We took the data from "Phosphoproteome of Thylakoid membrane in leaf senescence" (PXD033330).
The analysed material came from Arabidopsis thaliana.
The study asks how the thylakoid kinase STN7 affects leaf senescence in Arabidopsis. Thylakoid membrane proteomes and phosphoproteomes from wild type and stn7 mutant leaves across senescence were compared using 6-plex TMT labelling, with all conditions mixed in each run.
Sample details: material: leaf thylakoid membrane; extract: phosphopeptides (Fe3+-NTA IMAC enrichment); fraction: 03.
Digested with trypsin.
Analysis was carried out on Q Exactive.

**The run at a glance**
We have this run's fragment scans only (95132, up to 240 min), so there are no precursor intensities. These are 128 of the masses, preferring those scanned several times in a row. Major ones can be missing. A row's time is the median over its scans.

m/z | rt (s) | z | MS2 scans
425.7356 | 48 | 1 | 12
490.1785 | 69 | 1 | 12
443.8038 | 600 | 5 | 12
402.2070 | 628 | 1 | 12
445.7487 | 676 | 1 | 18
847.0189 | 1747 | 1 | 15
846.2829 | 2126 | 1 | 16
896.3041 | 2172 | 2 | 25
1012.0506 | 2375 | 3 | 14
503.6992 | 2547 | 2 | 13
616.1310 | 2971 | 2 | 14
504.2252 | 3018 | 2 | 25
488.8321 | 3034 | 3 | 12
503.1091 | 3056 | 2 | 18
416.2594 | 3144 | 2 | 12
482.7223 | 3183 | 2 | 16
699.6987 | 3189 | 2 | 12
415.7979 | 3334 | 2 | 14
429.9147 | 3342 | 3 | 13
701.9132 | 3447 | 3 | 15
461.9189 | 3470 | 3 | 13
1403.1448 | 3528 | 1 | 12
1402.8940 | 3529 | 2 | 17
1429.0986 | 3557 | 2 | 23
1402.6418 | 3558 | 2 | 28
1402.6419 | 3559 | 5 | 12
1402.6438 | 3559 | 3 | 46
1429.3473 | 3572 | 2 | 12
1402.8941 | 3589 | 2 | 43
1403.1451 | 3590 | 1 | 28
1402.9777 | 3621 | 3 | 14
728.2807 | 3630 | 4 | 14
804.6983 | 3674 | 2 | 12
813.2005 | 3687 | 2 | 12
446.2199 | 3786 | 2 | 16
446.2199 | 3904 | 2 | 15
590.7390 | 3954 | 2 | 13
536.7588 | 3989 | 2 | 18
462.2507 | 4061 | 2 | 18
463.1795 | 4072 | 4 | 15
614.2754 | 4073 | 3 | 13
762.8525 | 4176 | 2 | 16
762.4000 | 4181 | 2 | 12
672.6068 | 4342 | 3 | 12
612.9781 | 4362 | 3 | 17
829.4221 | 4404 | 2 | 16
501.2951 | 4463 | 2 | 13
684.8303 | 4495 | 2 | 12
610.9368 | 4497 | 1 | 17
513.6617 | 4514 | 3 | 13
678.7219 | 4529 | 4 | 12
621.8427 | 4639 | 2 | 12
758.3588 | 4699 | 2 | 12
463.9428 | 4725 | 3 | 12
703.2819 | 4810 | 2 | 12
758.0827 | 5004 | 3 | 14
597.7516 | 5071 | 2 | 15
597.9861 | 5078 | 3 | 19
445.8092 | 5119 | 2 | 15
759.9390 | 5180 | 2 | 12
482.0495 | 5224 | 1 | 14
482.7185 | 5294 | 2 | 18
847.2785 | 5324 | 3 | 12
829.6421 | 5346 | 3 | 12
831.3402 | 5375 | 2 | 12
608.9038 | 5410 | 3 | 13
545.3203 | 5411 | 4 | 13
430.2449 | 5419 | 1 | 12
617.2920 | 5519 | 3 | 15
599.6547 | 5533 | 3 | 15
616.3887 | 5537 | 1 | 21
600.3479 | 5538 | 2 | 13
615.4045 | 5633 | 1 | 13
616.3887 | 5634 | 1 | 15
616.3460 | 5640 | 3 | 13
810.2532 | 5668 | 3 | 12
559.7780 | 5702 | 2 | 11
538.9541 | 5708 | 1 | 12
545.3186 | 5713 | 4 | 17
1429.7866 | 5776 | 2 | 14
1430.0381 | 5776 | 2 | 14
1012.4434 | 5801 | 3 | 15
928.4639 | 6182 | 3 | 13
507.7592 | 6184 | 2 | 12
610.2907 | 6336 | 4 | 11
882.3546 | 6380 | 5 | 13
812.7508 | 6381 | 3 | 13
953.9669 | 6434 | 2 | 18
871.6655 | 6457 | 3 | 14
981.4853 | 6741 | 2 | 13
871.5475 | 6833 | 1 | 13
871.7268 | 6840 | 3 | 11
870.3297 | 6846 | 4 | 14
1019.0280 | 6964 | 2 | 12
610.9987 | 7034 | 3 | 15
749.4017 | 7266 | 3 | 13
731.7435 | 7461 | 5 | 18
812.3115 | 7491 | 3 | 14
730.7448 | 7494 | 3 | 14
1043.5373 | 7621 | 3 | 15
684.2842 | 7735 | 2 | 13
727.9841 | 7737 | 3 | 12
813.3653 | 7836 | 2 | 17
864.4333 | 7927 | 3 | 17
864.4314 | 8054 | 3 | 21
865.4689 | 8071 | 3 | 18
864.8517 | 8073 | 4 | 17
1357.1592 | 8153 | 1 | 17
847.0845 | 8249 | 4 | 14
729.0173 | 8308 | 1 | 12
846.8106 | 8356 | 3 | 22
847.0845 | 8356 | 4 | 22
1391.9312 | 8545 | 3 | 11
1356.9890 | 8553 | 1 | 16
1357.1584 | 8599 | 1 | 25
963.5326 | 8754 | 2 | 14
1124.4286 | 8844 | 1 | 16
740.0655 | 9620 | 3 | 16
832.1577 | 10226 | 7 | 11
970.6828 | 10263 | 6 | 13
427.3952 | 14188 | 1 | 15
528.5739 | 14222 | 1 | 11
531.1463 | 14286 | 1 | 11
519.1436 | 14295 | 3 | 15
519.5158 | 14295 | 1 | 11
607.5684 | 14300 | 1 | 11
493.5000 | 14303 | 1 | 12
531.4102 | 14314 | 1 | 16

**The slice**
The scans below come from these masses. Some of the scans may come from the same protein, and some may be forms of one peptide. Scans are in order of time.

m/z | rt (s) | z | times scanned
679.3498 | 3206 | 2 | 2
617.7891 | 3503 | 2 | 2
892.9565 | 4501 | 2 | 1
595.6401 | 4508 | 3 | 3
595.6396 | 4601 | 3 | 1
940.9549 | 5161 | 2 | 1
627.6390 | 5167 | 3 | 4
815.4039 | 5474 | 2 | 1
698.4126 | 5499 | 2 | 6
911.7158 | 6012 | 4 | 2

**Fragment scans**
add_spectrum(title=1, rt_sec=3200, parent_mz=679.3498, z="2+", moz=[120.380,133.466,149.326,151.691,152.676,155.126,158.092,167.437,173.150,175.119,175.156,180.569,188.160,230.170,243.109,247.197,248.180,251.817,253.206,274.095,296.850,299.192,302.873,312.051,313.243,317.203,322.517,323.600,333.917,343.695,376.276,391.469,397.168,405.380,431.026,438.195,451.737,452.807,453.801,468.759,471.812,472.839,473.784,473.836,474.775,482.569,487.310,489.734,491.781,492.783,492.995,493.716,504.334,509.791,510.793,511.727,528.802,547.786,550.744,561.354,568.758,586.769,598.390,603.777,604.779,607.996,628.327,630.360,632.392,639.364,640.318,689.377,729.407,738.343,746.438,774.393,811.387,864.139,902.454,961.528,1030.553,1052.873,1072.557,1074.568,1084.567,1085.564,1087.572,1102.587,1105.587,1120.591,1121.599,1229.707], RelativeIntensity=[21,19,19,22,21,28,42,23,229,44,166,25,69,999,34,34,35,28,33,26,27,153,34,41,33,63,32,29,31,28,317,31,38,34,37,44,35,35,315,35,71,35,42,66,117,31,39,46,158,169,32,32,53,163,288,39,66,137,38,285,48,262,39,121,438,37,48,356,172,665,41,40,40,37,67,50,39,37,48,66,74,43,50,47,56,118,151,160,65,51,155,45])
Fragment ions: 376.276 = y1 +K[TMT6plex], 504.334 = y2 +Q, 561.354 = y3 +G, 632.392 = y4 +A, 746.438 = y5 +N, 961.528 = y7 +SQ, 397.168 = b1 +[TMT6plex]-S[Phospho], 487.310 = y2-NH3, 729.407 = y5-NH3, 628.327 = b4-H3PO4, 630.360 = parent-H3PO4++, 230.170 = intact tag
Interpretation: [TMT6plex]-S[Phospho]SQNAGQK[TMT6plex]
P(correct): 0.98
From: Uncharacterized protein (AXX17_At3g44550, A0A178V8C7)

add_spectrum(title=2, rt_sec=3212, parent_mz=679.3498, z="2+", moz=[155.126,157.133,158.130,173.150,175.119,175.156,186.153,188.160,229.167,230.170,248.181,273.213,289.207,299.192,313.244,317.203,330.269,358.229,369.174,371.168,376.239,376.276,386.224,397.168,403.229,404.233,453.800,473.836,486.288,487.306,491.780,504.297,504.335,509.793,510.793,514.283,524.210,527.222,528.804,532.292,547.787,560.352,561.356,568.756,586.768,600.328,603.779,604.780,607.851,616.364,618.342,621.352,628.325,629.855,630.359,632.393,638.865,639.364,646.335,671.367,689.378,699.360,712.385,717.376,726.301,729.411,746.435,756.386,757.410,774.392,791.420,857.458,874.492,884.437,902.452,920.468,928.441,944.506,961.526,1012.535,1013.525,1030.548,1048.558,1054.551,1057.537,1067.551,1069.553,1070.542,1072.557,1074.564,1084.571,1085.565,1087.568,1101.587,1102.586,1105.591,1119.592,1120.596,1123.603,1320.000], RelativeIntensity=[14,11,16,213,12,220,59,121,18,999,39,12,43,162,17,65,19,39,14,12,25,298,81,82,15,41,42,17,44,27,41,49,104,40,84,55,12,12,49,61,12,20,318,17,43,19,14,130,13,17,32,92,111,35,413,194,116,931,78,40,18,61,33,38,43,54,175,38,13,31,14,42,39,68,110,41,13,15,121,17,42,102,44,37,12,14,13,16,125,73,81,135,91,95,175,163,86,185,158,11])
The same precursor as scan 1 and at about the same time. Recurring here: that scan's b1, y1, y2, y3, y4, y5 and y7.
Fragment ions: 376.276 = y1 +K[TMT6plex], 504.335 = y2 +Q, 561.356 = y3 +G, 632.393 = y4 +A, 746.435 = y5 +N, 874.492 = y6 +Q, 961.526 = y7 +S, 397.168 = b1 +[TMT6plex]-S[Phospho], 726.301 = b4 +SQN, 487.306 = y2-NH3, 729.411 = y5-NH3, 944.506 = y7-NH3, 386.224 = b2-H3PO4, 514.283 = b3-H3PO4, 628.325 = b4-H3PO4, 699.360 = b5-H3PO4, 756.386 = b6-H3PO4, 884.437 = b7-H3PO4, 369.174 = a1, 630.359 = parent-H3PO4++, 371.168 = QNAG internal, 230.170 = intact tag
Interpretation: [TMT6plex]-S[Phospho]SQNAGQK[TMT6plex]
P(correct): 0.98
From: Uncharacterized protein (AXX17_At3g44550, A0A178V8C7)

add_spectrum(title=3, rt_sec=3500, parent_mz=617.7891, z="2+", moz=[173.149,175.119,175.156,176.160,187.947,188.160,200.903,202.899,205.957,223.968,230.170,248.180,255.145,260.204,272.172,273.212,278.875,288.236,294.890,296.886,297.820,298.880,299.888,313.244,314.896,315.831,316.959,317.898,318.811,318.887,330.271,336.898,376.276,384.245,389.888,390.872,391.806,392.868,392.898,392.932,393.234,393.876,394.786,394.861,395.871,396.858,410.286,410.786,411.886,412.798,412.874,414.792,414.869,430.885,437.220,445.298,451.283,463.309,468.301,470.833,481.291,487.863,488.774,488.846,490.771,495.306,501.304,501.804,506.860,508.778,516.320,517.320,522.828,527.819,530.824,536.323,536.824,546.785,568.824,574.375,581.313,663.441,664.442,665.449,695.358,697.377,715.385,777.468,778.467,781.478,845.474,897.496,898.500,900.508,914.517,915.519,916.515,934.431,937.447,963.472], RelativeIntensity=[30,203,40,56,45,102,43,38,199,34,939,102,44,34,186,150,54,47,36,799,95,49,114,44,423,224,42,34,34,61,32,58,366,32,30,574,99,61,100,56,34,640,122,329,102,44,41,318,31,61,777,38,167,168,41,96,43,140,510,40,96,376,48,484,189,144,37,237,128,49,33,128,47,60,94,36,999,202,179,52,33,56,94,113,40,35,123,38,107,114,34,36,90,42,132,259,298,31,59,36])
Fragment ions: 175.119 = y1 +R, 272.172 = y2 +P, 393.234 = b1 +[TMT6plex]-Y, 581.313 = b3 +ST, 695.358 = b4 +N, 255.145 = y2-NH3, 230.170 = intact tag
Interpretation: [TMT6plex]-YSTNT[Phospho]SPR
P(correct): 0.45
Close rivals: [TMT6plex]-YSTNTS[Phospho]PR [0.40]; something else [0.15]
Localization is not certain.
From: Ferredoxin-dependent glutamate synthase 1, chloroplastic/mitochondrial (GLU1, Q9ZNZ7)

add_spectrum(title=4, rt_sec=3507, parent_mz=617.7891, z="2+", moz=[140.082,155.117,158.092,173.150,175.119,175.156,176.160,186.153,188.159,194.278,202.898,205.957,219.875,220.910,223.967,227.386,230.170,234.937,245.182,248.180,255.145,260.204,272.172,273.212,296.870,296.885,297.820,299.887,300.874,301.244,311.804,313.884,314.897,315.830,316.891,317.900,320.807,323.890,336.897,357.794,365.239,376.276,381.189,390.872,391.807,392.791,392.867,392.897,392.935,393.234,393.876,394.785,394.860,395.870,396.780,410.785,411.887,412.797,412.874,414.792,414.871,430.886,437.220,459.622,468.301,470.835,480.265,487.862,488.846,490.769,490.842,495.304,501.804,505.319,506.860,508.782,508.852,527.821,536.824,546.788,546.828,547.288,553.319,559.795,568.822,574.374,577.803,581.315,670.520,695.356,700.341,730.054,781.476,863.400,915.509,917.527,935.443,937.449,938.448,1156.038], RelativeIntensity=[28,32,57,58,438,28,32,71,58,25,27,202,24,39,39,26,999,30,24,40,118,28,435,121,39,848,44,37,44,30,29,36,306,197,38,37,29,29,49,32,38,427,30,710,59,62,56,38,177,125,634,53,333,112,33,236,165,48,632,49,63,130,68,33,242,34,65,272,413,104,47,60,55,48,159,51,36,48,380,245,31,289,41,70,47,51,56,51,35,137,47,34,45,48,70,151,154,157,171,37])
Fragment ions: 175.119 = y1 +R, 272.172 = y2 +P, 393.234 = b1 +[TMT6plex]-Y, 480.265 = b2 +S, 581.315 = b3 +T, 695.356 = b4 +N, 158.092 = y1-NH3, 255.145 = y2-NH3, 365.239 = a1, 553.319 = a3, 230.170 = intact tag
Interpretation: [TMT6plex]-YSTNTS[Phospho]PR
P(correct): 0.85
Close rivals: [TMT6plex]-YSTNT[Phospho]SPR [0.05]
Localization is not certain.
From: Ferredoxin-dependent glutamate synthase 1, chloroplastic/mitochondrial (GLU1, Q9ZNZ7)

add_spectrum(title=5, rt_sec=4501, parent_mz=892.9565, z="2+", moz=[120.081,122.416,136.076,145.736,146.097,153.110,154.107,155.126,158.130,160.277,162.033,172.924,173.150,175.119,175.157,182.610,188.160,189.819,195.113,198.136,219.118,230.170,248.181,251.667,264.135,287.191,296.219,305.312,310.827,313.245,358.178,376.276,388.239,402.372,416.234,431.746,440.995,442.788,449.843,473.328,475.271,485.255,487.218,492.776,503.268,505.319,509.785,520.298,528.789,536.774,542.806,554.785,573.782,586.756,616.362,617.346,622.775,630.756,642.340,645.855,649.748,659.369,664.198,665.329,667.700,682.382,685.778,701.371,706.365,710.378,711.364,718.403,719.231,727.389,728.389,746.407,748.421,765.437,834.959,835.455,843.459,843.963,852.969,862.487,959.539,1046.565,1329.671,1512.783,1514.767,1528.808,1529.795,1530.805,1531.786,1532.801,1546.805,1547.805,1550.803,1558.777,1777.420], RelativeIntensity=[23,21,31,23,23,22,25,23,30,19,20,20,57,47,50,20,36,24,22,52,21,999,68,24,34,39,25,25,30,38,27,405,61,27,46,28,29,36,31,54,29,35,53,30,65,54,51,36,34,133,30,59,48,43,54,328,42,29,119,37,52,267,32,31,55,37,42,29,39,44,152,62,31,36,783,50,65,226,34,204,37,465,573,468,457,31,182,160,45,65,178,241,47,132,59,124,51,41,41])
Fragment ions: 376.276 = y1 +K[TMT6plex], 505.319 = y2 +E, 765.437 = y4 +PY, 862.487 = y5 +P, 431.746 = y5++, 959.539 = y6 +P, 287.191 = b1 +[TMT6plex]-G, 416.234 = b2 +E, 503.268 = b3 +S, 659.369 = b4 +R, 485.255 = b3-H2O, 642.340 = b4-NH3, 728.389 = b5-H3PO4, 388.239 = a2, 475.271 = a3, 843.963 = parent-H3PO4++, 358.178 = PPY internal, 487.218 = PPYE internal, 136.076 = Y immonium, 230.170 = intact tag
Interpretation: [TMT6plex]-GESRS[Phospho]PPPYEK[TMT6plex]
P(correct): 0.99
From: Serine/arginine-rich splicing factor RS41 (RS41, P92966)

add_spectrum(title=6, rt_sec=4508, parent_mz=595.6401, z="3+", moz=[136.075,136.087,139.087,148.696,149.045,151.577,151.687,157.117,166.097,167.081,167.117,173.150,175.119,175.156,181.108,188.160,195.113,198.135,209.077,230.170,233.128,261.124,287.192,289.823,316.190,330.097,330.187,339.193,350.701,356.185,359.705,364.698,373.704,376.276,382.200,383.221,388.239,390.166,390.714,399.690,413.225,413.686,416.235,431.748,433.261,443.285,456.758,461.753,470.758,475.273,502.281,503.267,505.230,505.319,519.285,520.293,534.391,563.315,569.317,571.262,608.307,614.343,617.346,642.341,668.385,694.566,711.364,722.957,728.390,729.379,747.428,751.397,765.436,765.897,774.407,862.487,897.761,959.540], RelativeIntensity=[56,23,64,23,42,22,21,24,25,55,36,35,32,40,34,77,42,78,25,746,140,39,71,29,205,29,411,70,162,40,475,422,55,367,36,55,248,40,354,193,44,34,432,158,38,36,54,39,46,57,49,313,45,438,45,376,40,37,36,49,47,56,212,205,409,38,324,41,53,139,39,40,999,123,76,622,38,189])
Same neutral mass as scan 5, at another charge and at about the same time. Recurring here: scan 5's b2, b3, y1, y2, y4, y5, y5++ and y6.
Fragment ions: 376.276 = y1 +K[TMT6plex], 505.319 = y2 +E, 668.385 = y3 +Y, 765.436 = y4 +P, 383.221 = y4++, 862.487 = y5 +P, 431.748 = y5++, 959.540 = y6 +P, 287.192 = b1 +[TMT6plex]-G, 416.235 = b2 +E, 503.267 = b3 +S, 330.187 = b4++ +R, 413.686 = b5++ +S[Phospho], 747.428 = y4-H2O, 642.341 = b4-NH3, 728.390 = b5-H3PO4, 364.698 = b5-H3PO4++, 413.225 = b6-H3PO4++, 461.753 = b7-H3PO4++, 388.239 = a2, 475.273 = a3, 167.117 = PP-CO internal, 195.113 = PP internal, 233.128 = PY-CO internal, 261.124 = PY internal, 390.166 = PYE internal, 136.075 = Y immonium, 230.170 = intact tag
Interpretation: [TMT6plex]-GESRS[Phospho]PPPYEK[TMT6plex]
P(correct): 0.99
From: Serine/arginine-rich splicing factor RS41 (RS41, P92966)

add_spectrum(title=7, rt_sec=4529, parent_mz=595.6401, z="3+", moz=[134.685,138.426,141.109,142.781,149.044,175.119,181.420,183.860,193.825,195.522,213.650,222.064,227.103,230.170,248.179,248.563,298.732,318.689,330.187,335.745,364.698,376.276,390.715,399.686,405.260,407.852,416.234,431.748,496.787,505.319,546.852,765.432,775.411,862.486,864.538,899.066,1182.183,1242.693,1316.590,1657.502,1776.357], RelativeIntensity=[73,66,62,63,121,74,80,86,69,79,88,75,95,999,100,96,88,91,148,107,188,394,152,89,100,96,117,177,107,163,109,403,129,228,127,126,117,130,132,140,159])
The same precursor as scan 6 and at about the same time. Recurring here: scan 6's b2, b4++, y1, y2, y4, y5 and y5++.
Fragment ions: 376.276 = y1 +K[TMT6plex], 505.319 = y2 +E, 765.432 = y4 +PY, 862.486 = y5 +P, 431.748 = y5++, 416.234 = b2 +[TMT6plex]-GE, 330.187 = b4++ +SR, 364.698 = b5-H3PO4++, 230.170 = intact tag
Interpretation: [TMT6plex]-GESRS[Phospho]PPPYEK[TMT6plex]
P(correct): 0.98
From: Serine/arginine-rich splicing factor RS41 (RS41, P92966)

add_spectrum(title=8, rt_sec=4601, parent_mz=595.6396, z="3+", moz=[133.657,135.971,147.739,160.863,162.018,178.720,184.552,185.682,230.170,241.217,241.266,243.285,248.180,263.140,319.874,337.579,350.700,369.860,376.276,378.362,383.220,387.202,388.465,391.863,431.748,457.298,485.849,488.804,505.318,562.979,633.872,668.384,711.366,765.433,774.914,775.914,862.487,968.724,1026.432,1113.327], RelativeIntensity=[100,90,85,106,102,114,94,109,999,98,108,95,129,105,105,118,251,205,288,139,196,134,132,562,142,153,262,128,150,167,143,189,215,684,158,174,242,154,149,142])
Same neutral mass as scan 5, in a different charge state, but 2 min later. Recurring here: that scan's y1, y2, y4, y5 and y5++.
Fragment ions: 376.276 = y1 +K[TMT6plex], 505.318 = y2 +E, 668.384 = y3 +Y, 765.433 = y4 +P, 383.220 = y4++, 862.487 = y5 +P, 431.748 = y5++, 562.979 = parent-H3PO4+++, 230.170 = intact tag
Interpretation: [TMT6plex]-GESRS[Phospho]PPPYEK[TMT6plex]
P(correct): 0.70
Close rivals: [TMT6plex]-GES[Phospho]RSPPPYEK[TMT6plex] [0.30]
Localization is not certain.
From: Serine/arginine-rich splicing factor RS41 (RS41, P92966)

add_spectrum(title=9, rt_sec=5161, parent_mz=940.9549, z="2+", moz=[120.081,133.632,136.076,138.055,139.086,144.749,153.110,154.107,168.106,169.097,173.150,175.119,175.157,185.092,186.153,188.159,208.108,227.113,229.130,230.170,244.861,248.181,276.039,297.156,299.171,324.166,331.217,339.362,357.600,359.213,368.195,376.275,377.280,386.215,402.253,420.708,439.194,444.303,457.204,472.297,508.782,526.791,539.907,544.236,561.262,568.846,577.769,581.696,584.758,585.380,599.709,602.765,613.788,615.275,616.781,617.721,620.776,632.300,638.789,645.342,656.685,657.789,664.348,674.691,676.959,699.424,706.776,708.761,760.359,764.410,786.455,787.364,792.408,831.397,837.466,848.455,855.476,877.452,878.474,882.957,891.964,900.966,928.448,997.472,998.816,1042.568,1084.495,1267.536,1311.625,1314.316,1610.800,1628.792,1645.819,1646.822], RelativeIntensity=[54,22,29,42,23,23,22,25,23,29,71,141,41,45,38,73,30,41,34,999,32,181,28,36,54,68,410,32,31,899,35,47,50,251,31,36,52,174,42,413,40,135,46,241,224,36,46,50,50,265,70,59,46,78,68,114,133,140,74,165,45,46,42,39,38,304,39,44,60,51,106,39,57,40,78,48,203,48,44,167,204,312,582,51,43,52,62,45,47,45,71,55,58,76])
Fragment ions: 561.262 = y5, 632.300 = y6 +A, 760.359 = y7 +Q, 831.397 = y8 +A, 928.448 = y9 +P, 359.213 = b1 +[TMT6plex]-E, 472.297 = b2 +I, 585.380 = b3 +L, 699.424 = b4 +N, 786.455 = b5 +S, 544.236 = y5-NH3, 615.275 = y6-NH3, 997.472 = y10-H3PO4, 1084.495 = y11-H3PO4, 1311.625 = y13-H3PO4, 855.476 = b6-H3PO4, 331.217 = a1, 444.303 = a2, 891.964 = parent-H3PO4++, 169.097 = PA internal, 185.092 = PS internal, 297.156 = PAQ internal, 368.195 = PAQA internal, 230.170 = intact tag
Interpretation: [TMT6plex]-EILNSS[Phospho]PAQAPSRDS
P(correct): 0.99
From: SYTF (AXX17_At3g19520, A0A384KVL8)

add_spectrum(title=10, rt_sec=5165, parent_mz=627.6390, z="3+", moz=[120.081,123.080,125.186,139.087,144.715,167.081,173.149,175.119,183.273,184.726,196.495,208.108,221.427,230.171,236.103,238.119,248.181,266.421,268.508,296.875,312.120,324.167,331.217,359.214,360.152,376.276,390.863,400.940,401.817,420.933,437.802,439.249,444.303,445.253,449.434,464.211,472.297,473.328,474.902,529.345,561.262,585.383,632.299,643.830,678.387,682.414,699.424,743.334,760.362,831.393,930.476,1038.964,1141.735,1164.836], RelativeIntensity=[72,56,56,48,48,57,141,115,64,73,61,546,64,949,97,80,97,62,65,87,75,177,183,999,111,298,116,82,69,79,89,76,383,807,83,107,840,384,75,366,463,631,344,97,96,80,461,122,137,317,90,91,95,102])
Same neutral mass as scan 9, at another charge and at about the same time. Recurring here: scan 9's b1, b2, b3, b4, y5, y6, y7 and y8.
Fragment ions: 464.211 = y4, 561.262 = y5 +P, 632.299 = y6 +A, 760.362 = y7 +Q, 831.393 = y8 +A, 359.214 = b1 +[TMT6plex]-E, 472.297 = b2 +I, 585.383 = b3 +L, 699.424 = b4 +N, 360.152 = y3-NH3, 743.334 = y7-NH3, 331.217 = a1, 444.303 = a2, 230.171 = intact tag
Interpretation: [TMT6plex]-EILNSS[Phospho]PAQAPSRDS
P(correct): 0.65
Close rivals: [TMT6plex]-EILNS[Phospho]SPAQAPSRDS [0.35]
Localization is not certain.
From: SYTF (AXX17_At3g19520, A0A384KVL8)

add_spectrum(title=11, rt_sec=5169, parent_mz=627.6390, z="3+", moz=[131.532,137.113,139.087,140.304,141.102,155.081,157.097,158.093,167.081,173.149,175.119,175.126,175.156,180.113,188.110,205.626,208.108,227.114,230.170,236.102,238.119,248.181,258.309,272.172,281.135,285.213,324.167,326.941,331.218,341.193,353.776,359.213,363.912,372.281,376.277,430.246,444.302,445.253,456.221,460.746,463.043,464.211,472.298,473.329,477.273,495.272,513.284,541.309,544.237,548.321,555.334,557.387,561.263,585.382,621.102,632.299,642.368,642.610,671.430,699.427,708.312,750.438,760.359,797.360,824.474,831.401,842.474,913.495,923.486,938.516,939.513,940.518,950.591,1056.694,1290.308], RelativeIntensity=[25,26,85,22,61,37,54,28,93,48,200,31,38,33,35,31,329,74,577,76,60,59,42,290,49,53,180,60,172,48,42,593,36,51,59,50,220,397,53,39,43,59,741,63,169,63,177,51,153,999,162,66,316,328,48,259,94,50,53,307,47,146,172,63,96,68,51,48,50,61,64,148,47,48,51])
The same neutral mass as scan 9, at another charge and at about the same time. The peaks in common include scan 9's b1, b2, b3, b4, y5, y6, y7 and y8.
Fragment ions: 464.211 = y4, 561.263 = y5 +P, 281.135 = y5++, 632.299 = y6 +A, 760.359 = y7 +Q, 831.401 = y8 +A, 359.213 = b1 +[TMT6plex]-E, 472.298 = b2 +I, 585.382 = b3 +L, 699.427 = b4 +N, 544.237 = y5-NH3, 331.218 = a1, 444.302 = a2, 557.387 = a3, 671.430 = a4, 341.193 = PSR internal, 456.221 = PSRD internal, 230.170 = intact tag
Interpretation: [TMT6plex]-EILNSS[Phospho]PAQAPSRDS
P(correct): 0.65
Close rivals: [TMT6plex]-EILNS[Phospho]SPAQAPSRDS [0.30]
Localization is not certain.
From: SYTF (AXX17_At3g19520, A0A384KVL8)

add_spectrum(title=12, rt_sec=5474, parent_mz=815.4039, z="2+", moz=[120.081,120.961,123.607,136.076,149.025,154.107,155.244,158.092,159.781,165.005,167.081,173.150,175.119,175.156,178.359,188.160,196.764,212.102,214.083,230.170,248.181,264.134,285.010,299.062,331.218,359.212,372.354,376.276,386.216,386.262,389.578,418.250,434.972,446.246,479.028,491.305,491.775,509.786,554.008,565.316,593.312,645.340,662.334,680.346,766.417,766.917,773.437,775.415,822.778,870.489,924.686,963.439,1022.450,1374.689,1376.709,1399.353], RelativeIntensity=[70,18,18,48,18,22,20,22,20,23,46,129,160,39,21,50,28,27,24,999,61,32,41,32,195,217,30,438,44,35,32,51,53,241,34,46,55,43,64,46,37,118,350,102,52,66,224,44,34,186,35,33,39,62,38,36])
Fragment ions: 376.276 = y1 +K[TMT6plex], 491.305 = y2 +D, 773.437 = y5 +PNA, 870.489 = y6 +P, 359.212 = b1 +[TMT6plex]-E, 446.246 = b2 +S, 593.312 = b3 +F, 662.334 = b4-H3PO4, 331.218 = a1, 418.250 = a2, 565.316 = a3, 766.417 = parent-H3PO4++, 212.102 = PN internal, 120.081 = F immonium, 230.170 = intact tag, 766.917 = parent-H3PO4++ 13C
Interpretation: [TMT6plex]-ESFS[Phospho]PPNADK[TMT6plex]
P(correct): 0.99
From: RING-type domain-containing protein (AXX17_At3g29050, A0A178VJF6)

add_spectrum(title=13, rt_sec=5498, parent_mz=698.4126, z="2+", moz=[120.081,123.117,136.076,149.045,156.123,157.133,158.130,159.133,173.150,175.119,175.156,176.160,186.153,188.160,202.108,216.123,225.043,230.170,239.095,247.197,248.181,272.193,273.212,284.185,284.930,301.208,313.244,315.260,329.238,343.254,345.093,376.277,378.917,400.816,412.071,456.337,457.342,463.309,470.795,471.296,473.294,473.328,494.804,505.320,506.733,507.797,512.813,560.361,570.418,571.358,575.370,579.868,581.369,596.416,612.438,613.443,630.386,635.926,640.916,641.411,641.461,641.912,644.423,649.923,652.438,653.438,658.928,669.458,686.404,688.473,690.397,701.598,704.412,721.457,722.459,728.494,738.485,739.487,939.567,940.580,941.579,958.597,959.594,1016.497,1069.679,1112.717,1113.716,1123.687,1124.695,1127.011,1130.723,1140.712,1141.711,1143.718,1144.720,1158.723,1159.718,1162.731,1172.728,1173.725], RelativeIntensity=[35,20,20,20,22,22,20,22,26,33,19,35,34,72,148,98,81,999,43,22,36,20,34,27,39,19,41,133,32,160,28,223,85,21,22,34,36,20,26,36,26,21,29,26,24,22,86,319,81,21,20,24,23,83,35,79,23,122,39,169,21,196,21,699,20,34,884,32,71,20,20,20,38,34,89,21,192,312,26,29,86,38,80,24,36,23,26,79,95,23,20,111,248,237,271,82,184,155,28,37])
Fragment ions: 376.277 = y1 +K[TMT6plex], 463.309 = y2 +S, 560.361 = y3 +P, 343.254 = b1 +[TMT6plex]-I, 456.337 = b2 +L, 612.438 = b3 +R, 669.458 = b4 +G, 686.404 = y5-H3PO4, 652.438 = b4-NH3, 738.485 = b5-H3PO4, 315.260 = a1, 641.461 = a4, 230.170 = intact tag
Interpretation: [TMT6plex]-ILRGS[Phospho]PSK[TMT6plex]
P(correct): 0.90
From: SYTF (AXX17_At3g19520, A0A384KVL8)

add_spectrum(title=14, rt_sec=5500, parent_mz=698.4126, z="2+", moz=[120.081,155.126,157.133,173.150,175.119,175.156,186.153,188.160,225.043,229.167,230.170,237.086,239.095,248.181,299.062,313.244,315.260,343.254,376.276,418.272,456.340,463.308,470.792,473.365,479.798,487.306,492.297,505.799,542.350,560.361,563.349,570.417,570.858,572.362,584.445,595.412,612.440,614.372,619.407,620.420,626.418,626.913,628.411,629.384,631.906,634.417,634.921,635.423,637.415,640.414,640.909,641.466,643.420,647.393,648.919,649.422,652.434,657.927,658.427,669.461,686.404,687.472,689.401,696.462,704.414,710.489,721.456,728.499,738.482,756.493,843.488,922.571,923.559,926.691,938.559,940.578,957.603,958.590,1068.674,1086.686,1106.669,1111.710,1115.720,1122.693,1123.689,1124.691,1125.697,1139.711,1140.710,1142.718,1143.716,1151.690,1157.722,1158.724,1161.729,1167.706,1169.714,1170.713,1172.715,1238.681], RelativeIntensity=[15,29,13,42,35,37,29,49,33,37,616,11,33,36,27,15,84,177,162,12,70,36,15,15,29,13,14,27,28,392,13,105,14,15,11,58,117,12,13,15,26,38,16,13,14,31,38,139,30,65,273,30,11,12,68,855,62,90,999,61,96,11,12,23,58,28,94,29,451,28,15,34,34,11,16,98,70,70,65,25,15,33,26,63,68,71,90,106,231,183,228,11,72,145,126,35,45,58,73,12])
Same precursor as scan 13 and at about the same time. Recurring here: scan 13's b1, b2, b3, b4, y1, y2 and y3.
Fragment ions: 376.276 = y1 +K[TMT6plex], 463.308 = y2 +S, 560.361 = y3 +P, 343.254 = b1 +[TMT6plex]-I, 456.340 = b2 +L, 612.440 = b3 +R, 669.461 = b4 +G, 542.350 = y3-H2O, 629.384 = y4-H3PO4, 686.404 = y5-H3PO4, 595.412 = b3-NH3, 652.434 = b4-NH3, 738.482 = b5-H3PO4, 418.272 = b6-H3PO4++, 922.571 = b7-H3PO4, 315.260 = a1, 584.445 = a3, 641.466 = a4, 649.422 = parent-H3PO4++, 689.401 = parent-H2O++, 230.170 = intact tag
Interpretation: [TMT6plex]-ILRGS[Phospho]PSK[TMT6plex]
P(correct): 0.99
From: SYTF (AXX17_At3g19520, A0A384KVL8)

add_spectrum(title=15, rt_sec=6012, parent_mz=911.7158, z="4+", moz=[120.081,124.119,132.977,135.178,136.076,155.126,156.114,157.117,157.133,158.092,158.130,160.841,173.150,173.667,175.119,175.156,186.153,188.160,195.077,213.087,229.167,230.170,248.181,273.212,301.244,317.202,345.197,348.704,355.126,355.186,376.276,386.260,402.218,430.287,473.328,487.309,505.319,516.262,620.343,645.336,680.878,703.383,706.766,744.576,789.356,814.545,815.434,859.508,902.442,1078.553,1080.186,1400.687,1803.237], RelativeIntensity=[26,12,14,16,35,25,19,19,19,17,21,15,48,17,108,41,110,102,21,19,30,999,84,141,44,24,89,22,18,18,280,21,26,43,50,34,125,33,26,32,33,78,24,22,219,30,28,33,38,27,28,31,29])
Fragment ions: 376.276 = y1 +K[TMT6plex], 505.319 = y2 +E, 620.343 = y3 +D, 345.197 = b1 +[TMT6plex]-D, 402.218 = b2 +G, 516.262 = b3 +N, 789.356 = b6 +TGD, 902.442 = b7 +I, 487.309 = y2-H2O, 703.383 = y4-CH4SO, 317.202 = a1, 230.170 = intact tag
Interpretation: [TMT6plex]-DGNTGDIK[TMT6plex]EEGTLVDEDK[TMT6plex]GTDM[Oxidation]DEK[TMT6plex]
P(correct): 0.90
From: DEK domain-containing chromatin-associated protein 3 (DEK3, Q9SUA1)

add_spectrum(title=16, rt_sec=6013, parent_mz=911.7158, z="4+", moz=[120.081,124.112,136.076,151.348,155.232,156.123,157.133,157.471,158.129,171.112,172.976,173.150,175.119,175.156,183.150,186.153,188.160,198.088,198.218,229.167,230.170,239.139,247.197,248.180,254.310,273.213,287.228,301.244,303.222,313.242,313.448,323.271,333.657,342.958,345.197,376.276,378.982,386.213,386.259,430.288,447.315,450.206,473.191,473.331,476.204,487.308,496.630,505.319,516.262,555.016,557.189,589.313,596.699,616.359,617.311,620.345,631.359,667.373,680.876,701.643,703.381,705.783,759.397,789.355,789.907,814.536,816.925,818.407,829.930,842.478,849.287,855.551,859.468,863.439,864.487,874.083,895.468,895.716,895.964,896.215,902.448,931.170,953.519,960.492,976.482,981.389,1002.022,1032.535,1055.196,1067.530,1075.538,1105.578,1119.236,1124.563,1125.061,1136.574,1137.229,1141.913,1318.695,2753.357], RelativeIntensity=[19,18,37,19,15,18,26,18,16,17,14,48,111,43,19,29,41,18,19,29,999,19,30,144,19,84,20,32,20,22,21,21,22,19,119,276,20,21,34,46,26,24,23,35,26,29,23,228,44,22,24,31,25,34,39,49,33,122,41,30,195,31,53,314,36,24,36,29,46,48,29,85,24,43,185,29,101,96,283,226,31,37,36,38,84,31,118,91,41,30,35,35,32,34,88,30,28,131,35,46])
The same precursor as scan 15 and at about the same time. The peaks in common include that scan's b1, b3, b6, b7, y1, y2 and y3.
Fragment ions: 376.276 = y1 +K[TMT6plex], 505.319 = y2 +E, 620.345 = y3 +D, 345.197 = b1 +[TMT6plex]-D, 516.262 = b3 +GN, 617.311 = b4 +T, 789.355 = b6 +GD, 902.448 = b7 +I, 759.397 = b10++ +K[TMT6plex]EE, 1002.022 = b15++, 487.308 = y2-H2O, 703.381 = y4-CH4SO, 818.407 = y5-CH4SO, 976.482 = y13-NH3++, 589.313 = a4, 895.716 = parent-CH4SO++++, 631.359 = DK[TMT6plex]GT internal, 230.170 = intact tag, 895.964 = parent-CH4SO++++ 13C, 896.215 = parent-CH4SO++++ 13C2
Interpretation: [TMT6plex]-DGNTGDIK[TMT6plex]EEGTLVDEDK[TMT6plex]GTDM[Oxidation]DEK[TMT6plex]
P(correct): 0.90
From: DEK domain-containing chromatin-associated protein 3 (DEK3, Q9SUA1)

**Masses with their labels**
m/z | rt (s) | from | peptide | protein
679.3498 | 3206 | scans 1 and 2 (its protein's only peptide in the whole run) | [TMT6plex]-S[Phospho]SQNAGQK[TMT6plex] | Uncharacterized protein (A0A178V8C7) (rests on one peptide)
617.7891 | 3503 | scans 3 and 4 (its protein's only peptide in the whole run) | [TMT6plex]-YSTNTS[Phospho]PR (site uncertain) | GLU1 (rests on one peptide)
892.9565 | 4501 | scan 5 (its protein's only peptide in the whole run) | [TMT6plex]-GESRS[Phospho]PPPYEK[TMT6plex] | RS41 (rests on one peptide)
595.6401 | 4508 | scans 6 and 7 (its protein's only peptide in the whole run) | [TMT6plex]-GESRS[Phospho]PPPYEK[TMT6plex] | RS41 (rests on one peptide)
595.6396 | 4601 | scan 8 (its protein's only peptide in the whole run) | [TMT6plex]-GESRS[Phospho]PPPYEK[TMT6plex] (site uncertain) | RS41 (rests on one peptide)
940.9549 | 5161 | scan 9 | [TMT6plex]-EILNSS[Phospho]PAQAPSRDS | SYTF (A0A384KVL8)
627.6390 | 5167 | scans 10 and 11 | [TMT6plex]-EILNSS[Phospho]PAQAPSRDS (site uncertain) | SYTF (A0A384KVL8)
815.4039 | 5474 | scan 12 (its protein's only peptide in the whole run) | [TMT6plex]-ESFS[Phospho]PPNADK[TMT6plex] | RING-type domain-containing protein (A0A178VJF6) (rests on one peptide)
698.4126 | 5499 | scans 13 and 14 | [TMT6plex]-ILRGS[Phospho]PSK[TMT6plex] | SYTF (A0A384KVL8)
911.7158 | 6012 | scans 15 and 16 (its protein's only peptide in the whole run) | [TMT6plex]-DGNTGDIK[TMT6plex]EEGTLVDEDK[TMT6plex]GTDM[Oxidation]DEK[TMT6plex] | DEK3 (rests on one peptide)

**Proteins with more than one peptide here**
- Scans 9, 10, 11, 13 and 14: 2 peptides of SYTF (AXX17_At3g19520, A0A384KVL8). These scans cover residues 307-314 and 801-815 of its 815 residues.